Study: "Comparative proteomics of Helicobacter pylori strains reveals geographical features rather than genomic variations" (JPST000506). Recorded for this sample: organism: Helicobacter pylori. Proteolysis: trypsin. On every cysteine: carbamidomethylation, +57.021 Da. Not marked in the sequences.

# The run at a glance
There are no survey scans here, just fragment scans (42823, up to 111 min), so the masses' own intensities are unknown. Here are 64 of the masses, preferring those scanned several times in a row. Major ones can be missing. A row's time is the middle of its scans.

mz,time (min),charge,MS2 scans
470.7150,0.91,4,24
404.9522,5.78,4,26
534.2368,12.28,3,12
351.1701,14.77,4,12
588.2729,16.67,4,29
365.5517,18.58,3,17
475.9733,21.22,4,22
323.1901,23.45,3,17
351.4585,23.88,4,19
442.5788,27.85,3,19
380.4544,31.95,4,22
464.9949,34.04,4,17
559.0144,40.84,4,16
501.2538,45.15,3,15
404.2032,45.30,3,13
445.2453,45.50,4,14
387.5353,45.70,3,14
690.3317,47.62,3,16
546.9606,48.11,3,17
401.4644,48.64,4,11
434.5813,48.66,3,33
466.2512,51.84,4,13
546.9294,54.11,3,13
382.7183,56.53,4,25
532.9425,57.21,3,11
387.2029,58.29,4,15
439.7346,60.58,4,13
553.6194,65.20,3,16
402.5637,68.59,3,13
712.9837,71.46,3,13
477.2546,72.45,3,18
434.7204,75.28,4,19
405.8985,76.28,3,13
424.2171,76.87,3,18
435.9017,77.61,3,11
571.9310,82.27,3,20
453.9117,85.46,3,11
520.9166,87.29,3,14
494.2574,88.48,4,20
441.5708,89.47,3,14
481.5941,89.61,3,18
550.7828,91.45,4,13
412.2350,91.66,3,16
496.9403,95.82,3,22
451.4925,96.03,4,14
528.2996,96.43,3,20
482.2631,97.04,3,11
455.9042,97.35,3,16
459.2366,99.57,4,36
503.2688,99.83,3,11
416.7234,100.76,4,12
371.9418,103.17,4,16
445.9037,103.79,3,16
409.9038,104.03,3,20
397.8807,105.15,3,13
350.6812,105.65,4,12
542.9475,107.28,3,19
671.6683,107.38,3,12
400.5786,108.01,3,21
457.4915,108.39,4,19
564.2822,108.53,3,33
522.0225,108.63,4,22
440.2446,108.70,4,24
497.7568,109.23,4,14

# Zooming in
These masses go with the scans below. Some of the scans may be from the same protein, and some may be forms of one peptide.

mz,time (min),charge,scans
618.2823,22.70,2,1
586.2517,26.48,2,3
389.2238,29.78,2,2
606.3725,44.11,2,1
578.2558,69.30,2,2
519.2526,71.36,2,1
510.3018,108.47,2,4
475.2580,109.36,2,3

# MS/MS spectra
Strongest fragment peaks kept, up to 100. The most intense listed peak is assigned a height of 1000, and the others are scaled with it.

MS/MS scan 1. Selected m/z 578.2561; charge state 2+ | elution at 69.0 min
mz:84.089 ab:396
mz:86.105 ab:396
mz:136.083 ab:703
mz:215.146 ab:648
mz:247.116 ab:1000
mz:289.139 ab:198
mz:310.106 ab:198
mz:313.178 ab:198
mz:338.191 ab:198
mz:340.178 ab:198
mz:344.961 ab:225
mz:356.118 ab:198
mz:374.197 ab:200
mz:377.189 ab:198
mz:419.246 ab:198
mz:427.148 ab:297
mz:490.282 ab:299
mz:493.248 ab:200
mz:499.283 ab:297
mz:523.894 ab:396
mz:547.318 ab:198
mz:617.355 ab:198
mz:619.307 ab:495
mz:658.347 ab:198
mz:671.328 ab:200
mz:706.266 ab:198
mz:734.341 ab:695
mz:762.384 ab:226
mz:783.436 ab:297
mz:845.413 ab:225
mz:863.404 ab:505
What each peak is: 419.25 (y3); 490.28 (y4); 734.34 (y6); 863.40 (y7)
Best match: EYEDEAIMR
Estimated probability: 0.98
Source protein: Insulinase family protein (HG562_03620, A0AAE7TSN3)

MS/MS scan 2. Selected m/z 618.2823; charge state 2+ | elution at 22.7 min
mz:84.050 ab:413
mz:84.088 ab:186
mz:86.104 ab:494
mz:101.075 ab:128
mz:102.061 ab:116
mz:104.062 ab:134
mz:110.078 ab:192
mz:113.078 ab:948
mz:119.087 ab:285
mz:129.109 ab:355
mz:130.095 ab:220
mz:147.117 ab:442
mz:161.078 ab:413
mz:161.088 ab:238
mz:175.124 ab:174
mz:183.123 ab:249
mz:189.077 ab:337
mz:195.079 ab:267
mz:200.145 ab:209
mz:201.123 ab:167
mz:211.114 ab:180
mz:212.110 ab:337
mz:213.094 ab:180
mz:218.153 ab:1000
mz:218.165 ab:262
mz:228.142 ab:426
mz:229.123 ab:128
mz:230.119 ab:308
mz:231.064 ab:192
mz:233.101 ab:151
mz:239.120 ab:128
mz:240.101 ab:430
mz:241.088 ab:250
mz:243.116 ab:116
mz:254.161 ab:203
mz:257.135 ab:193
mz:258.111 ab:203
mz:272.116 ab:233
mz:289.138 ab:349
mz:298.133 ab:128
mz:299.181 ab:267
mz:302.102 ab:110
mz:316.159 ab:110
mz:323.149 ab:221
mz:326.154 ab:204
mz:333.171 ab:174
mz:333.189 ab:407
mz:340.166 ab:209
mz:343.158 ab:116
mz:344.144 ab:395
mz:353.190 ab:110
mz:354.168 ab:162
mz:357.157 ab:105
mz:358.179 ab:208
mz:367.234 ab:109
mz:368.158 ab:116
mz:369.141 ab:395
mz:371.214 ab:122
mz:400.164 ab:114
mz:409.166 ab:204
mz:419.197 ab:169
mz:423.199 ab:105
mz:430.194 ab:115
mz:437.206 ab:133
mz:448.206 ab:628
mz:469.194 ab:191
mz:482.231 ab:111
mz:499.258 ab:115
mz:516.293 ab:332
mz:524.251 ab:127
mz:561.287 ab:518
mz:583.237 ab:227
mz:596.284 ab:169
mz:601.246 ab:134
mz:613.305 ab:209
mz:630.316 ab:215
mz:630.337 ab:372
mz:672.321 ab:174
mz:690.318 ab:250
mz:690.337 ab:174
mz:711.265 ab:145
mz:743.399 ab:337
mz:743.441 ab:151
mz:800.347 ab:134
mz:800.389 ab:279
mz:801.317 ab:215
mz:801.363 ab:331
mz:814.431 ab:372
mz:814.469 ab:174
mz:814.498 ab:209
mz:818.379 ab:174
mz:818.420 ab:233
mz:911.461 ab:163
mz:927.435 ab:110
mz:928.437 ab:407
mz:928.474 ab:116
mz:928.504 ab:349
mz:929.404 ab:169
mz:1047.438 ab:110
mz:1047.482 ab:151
What each peak is: 218.15 (y2); 333.17 (y3); 448.21 (y4); 561.29 (y5); 690.34 (y6); 818.38 (y7); 1047.48 (y9); 524.25 (y9(2+)); 201.12 (y2-NH3); 430.19 (y4-H2O); 672.32 (y6-H2O); 800.39 (y7-H2O); 801.36 (y7-NH3); 928.44 (y8-H2O); 929.40 (y8-NH3); 400.16 (b4-H2O)
Best match: GMTQQELDDAK
Estimated probability: 0.99
Source protein: Insulinase family protein (HG562_03620, A0AAE7TSN3)

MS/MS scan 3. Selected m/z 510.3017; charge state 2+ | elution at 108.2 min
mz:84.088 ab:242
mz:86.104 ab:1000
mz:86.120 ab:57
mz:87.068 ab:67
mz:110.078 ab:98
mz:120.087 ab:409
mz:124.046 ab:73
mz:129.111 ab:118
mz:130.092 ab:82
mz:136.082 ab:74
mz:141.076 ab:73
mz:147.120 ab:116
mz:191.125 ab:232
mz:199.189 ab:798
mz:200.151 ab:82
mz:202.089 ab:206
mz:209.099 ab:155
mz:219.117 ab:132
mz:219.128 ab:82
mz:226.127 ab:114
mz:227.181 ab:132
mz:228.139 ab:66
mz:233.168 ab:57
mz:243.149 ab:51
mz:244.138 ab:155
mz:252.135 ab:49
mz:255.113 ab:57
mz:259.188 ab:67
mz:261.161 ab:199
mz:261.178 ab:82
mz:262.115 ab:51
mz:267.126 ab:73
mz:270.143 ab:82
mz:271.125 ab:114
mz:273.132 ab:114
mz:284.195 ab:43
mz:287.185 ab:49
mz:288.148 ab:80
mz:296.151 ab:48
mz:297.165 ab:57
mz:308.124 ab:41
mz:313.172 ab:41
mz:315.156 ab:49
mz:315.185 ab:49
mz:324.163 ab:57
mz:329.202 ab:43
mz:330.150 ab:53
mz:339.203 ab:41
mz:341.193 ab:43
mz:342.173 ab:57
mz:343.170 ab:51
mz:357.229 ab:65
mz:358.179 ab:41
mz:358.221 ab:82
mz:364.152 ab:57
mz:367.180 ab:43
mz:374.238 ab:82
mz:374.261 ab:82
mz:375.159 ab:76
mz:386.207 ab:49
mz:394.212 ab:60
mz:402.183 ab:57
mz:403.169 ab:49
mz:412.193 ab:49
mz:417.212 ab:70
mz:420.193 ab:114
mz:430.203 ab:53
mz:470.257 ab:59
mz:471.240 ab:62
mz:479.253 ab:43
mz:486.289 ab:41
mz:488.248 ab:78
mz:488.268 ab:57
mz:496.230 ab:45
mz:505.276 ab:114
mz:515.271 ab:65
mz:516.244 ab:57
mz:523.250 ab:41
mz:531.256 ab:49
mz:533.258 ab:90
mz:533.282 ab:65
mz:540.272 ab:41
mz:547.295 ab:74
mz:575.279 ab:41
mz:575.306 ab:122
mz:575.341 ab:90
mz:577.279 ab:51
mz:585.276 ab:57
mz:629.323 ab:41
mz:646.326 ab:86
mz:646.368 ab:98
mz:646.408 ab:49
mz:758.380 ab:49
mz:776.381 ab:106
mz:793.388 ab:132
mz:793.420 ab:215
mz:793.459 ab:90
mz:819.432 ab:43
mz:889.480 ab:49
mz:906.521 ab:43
What each peak is: 261.16 (y2); 575.31 (y5); 793.42 (y7); 906.52 (y8); 227.18 (b2); 374.24 (b3); 646.37 (b6); 243.15 (y2-H2O); 776.38 (y7-NH3); 889.48 (y8-NH3); 629.32 (b6-NH3)
Best match: IIFASNLNK
Estimated probability: 0.90
Source protein: ATP-dependent Clp protease ATP-binding subunit ClpX (clpX, O25926)

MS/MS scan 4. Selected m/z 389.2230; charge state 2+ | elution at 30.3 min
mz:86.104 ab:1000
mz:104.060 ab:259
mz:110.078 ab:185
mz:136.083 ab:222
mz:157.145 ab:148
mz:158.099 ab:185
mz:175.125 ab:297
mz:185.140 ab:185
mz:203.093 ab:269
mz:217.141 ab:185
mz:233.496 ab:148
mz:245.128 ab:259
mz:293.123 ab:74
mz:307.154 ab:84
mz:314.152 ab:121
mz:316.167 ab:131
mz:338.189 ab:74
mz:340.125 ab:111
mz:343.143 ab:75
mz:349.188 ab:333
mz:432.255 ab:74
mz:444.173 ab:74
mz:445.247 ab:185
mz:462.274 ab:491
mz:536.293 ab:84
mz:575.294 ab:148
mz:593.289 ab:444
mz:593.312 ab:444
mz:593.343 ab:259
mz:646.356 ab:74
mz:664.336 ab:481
What each peak is: 349.19 (y3); 462.27 (y4); 593.31 (y5); 664.34 (y6); 316.17 (b3); 245.13 (y2-NH3); 445.25 (y4-NH3); 575.29 (y5-H2O)
Best match: IAMISSR
Estimated probability: 0.90
Source protein: Murein DD-endopeptidase MepM (mepM_3, A0AAD1DB15)

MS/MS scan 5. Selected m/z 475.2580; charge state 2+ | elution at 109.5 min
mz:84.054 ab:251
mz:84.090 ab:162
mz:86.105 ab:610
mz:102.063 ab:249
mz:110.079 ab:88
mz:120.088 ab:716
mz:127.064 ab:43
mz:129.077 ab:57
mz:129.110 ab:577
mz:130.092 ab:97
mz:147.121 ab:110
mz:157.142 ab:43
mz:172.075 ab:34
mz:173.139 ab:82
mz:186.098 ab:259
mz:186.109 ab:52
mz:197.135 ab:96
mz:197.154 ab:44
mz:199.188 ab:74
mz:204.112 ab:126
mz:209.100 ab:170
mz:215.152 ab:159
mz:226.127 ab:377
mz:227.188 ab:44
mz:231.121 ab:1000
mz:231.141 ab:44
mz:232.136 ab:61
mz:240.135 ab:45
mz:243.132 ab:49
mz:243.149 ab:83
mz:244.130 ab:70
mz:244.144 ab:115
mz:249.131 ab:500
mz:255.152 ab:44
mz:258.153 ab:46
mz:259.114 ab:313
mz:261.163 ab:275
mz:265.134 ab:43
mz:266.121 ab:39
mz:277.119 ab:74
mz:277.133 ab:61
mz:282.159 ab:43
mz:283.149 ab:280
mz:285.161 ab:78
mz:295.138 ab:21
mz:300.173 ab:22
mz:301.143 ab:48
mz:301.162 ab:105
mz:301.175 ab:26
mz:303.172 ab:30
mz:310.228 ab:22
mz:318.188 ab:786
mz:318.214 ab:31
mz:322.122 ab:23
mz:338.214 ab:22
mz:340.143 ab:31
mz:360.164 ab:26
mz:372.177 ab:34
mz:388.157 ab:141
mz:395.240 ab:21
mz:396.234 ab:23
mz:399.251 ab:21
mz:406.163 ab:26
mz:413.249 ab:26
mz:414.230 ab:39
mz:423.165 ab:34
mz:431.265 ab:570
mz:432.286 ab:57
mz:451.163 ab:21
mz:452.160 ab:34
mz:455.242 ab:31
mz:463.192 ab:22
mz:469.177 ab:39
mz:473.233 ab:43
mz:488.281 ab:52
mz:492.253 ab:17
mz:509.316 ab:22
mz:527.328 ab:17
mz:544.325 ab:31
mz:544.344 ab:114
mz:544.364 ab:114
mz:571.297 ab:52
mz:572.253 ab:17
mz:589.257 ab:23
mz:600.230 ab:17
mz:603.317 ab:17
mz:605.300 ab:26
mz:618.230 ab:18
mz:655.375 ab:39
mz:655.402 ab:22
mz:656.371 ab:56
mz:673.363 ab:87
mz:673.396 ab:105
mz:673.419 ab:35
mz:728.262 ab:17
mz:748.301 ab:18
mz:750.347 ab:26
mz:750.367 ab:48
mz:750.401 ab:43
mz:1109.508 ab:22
What each peak is: 431.27 (y4); 544.34 (y5); 673.40 (y6); 277.12 (b2); 406.16 (b3); 243.15 (y2-H2O); 244.13 (y2-NH3); 414.23 (y4-NH3); 527.33 (y5-NH3); 655.38 (y6-H2O); 656.37 (y6-NH3); 388.16 (b3-H2O)
Best match: EFEIIGNK
Estimated probability: 0.90
Source protein: Serine hydroxymethyltransferase (glyA, P56089)

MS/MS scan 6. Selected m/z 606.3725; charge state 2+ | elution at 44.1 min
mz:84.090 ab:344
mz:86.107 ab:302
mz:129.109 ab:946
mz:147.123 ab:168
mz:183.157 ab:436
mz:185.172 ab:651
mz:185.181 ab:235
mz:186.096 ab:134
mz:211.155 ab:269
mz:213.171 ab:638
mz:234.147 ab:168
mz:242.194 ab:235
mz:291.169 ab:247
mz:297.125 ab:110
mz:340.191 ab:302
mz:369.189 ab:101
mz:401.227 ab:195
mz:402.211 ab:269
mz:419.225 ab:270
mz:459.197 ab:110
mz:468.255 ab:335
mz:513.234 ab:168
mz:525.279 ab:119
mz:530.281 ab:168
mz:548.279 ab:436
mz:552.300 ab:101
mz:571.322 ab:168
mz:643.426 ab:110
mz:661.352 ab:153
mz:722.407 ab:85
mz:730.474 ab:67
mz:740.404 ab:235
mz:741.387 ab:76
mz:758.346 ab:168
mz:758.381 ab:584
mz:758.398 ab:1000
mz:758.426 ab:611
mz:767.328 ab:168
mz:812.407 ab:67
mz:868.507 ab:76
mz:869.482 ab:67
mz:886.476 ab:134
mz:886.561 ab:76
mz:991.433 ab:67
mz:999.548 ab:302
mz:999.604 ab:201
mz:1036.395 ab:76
What each peak is: 234.15 (y2); 291.17 (y3); 419.23 (y4); 661.35 (y6); 758.40 (y7); 740.40 (y7-H2O); 741.39 (y7-NH3); 869.48 (y8-NH3)
Best match: VLLKPIEQGSK
Estimated probability: 0.99
Source protein: NADH dehydrogenase subunit M (nuoM, A0A377RYN9)

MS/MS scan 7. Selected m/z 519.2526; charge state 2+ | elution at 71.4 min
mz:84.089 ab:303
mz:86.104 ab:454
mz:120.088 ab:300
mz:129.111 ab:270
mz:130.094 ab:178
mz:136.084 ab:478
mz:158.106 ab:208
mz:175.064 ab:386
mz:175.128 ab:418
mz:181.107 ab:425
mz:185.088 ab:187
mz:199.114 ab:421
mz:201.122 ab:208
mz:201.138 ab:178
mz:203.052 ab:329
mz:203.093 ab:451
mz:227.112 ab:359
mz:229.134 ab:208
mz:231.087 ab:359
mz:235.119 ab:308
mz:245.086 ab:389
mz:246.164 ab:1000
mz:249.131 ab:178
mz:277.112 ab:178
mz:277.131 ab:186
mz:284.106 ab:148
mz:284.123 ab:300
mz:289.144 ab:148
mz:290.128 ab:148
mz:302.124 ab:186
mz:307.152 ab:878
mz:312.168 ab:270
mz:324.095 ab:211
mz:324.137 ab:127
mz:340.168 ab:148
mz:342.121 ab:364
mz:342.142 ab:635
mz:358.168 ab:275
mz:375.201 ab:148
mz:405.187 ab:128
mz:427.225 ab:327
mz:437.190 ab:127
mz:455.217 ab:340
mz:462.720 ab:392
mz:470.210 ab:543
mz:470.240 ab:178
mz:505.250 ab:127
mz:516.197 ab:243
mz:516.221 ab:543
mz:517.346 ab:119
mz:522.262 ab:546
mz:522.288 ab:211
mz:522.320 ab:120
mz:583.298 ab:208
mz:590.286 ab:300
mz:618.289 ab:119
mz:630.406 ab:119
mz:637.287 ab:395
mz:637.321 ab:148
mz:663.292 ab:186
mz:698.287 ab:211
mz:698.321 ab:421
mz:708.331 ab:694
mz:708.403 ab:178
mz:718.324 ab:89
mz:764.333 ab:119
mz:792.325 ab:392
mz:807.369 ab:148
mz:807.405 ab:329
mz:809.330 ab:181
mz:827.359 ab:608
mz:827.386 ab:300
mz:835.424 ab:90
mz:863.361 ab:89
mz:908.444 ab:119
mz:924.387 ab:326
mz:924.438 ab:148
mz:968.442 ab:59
What each peak is: 470.21 (y3); 583.30 (y4); 698.32 (y5); 827.36 (y6); 462.72 (y7(2+)); 455.22 (b4); 405.19 (y6-H2O(2+)); 427.23 (a4)
Best match: LPEDIYCK
Estimated probability: 0.90
Source protein: Lytic transglycosylase domain-containing protein (HGK51_03165, A0ABD7CCZ3)

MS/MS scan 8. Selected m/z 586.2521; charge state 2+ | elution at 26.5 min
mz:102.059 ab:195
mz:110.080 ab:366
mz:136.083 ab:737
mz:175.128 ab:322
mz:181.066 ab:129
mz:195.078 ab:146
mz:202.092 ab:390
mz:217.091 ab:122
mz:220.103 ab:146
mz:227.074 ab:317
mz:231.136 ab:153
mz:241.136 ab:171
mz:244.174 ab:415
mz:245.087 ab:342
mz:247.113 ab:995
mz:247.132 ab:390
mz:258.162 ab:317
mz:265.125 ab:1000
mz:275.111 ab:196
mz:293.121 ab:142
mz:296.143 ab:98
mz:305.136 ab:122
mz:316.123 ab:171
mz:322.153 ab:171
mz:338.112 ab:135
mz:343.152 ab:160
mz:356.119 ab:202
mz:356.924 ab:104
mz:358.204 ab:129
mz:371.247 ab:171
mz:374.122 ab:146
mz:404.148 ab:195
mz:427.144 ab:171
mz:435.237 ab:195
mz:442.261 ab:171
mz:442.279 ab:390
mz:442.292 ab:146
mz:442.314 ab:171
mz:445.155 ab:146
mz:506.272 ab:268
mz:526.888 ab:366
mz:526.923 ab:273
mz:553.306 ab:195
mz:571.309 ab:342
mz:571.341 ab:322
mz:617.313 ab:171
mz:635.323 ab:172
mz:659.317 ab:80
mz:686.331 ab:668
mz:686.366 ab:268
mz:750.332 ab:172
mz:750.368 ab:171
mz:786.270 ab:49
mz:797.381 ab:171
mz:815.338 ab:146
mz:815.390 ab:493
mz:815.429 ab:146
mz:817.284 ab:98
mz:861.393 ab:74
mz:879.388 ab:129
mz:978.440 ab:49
Compared with scan 1, the neutral mass is about 15.99 Da heavier. Moved by the same mass: that scan's y3 to 435.24, y4 to 506.27, y6 to 750.33, y7 to 879.39.
What each peak is: 322.15 (y2); 435.24 (y3); 506.27 (y4); 635.32 (y5); 750.33 (y6); 879.39 (y7); 442.28 (y4-CH4SO); 617.31 (y5-H2O); 815.39 (y7-CH4SO); 861.39 (y7-H2O); 404.15 (b3-H2O)
Best match: EYEDEAIM(+15.99)R
Estimated probability: 0.90
Source protein: Insulinase family protein (HG562_03620, A0AAE7TSN3)

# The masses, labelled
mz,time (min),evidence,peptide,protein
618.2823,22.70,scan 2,GMTQQELDDAK,Insulinase family protein (A0AAE7TSN3)
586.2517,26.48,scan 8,EYEDEAIM(+15.99)R,Insulinase family protein (A0AAE7TSN3)
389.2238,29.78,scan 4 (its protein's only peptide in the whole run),IAMISSR,Murein DD-endopeptidase MepM (A0AAD1DB15) (rests on one peptide)
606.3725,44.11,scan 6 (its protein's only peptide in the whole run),VLLKPIEQGSK,nuoM (rests on one peptide)
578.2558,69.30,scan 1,EYEDEAIMR,Insulinase family protein (A0AAE7TSN3)
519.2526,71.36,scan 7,LPEDIYCK,Lytic transglycosylase domain-containing protein (A0ABD7CCZ3)
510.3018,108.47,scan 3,IIFASNLNK,clpX
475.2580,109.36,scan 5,EFEIIGNK,glyA

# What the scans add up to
- Scans 1, 2 and 8: 2 peptides of Insulinase family protein (HG562_03620, A0AAE7TSN3). These scans cover residues 113-121 and 348-358 of its 432 residues.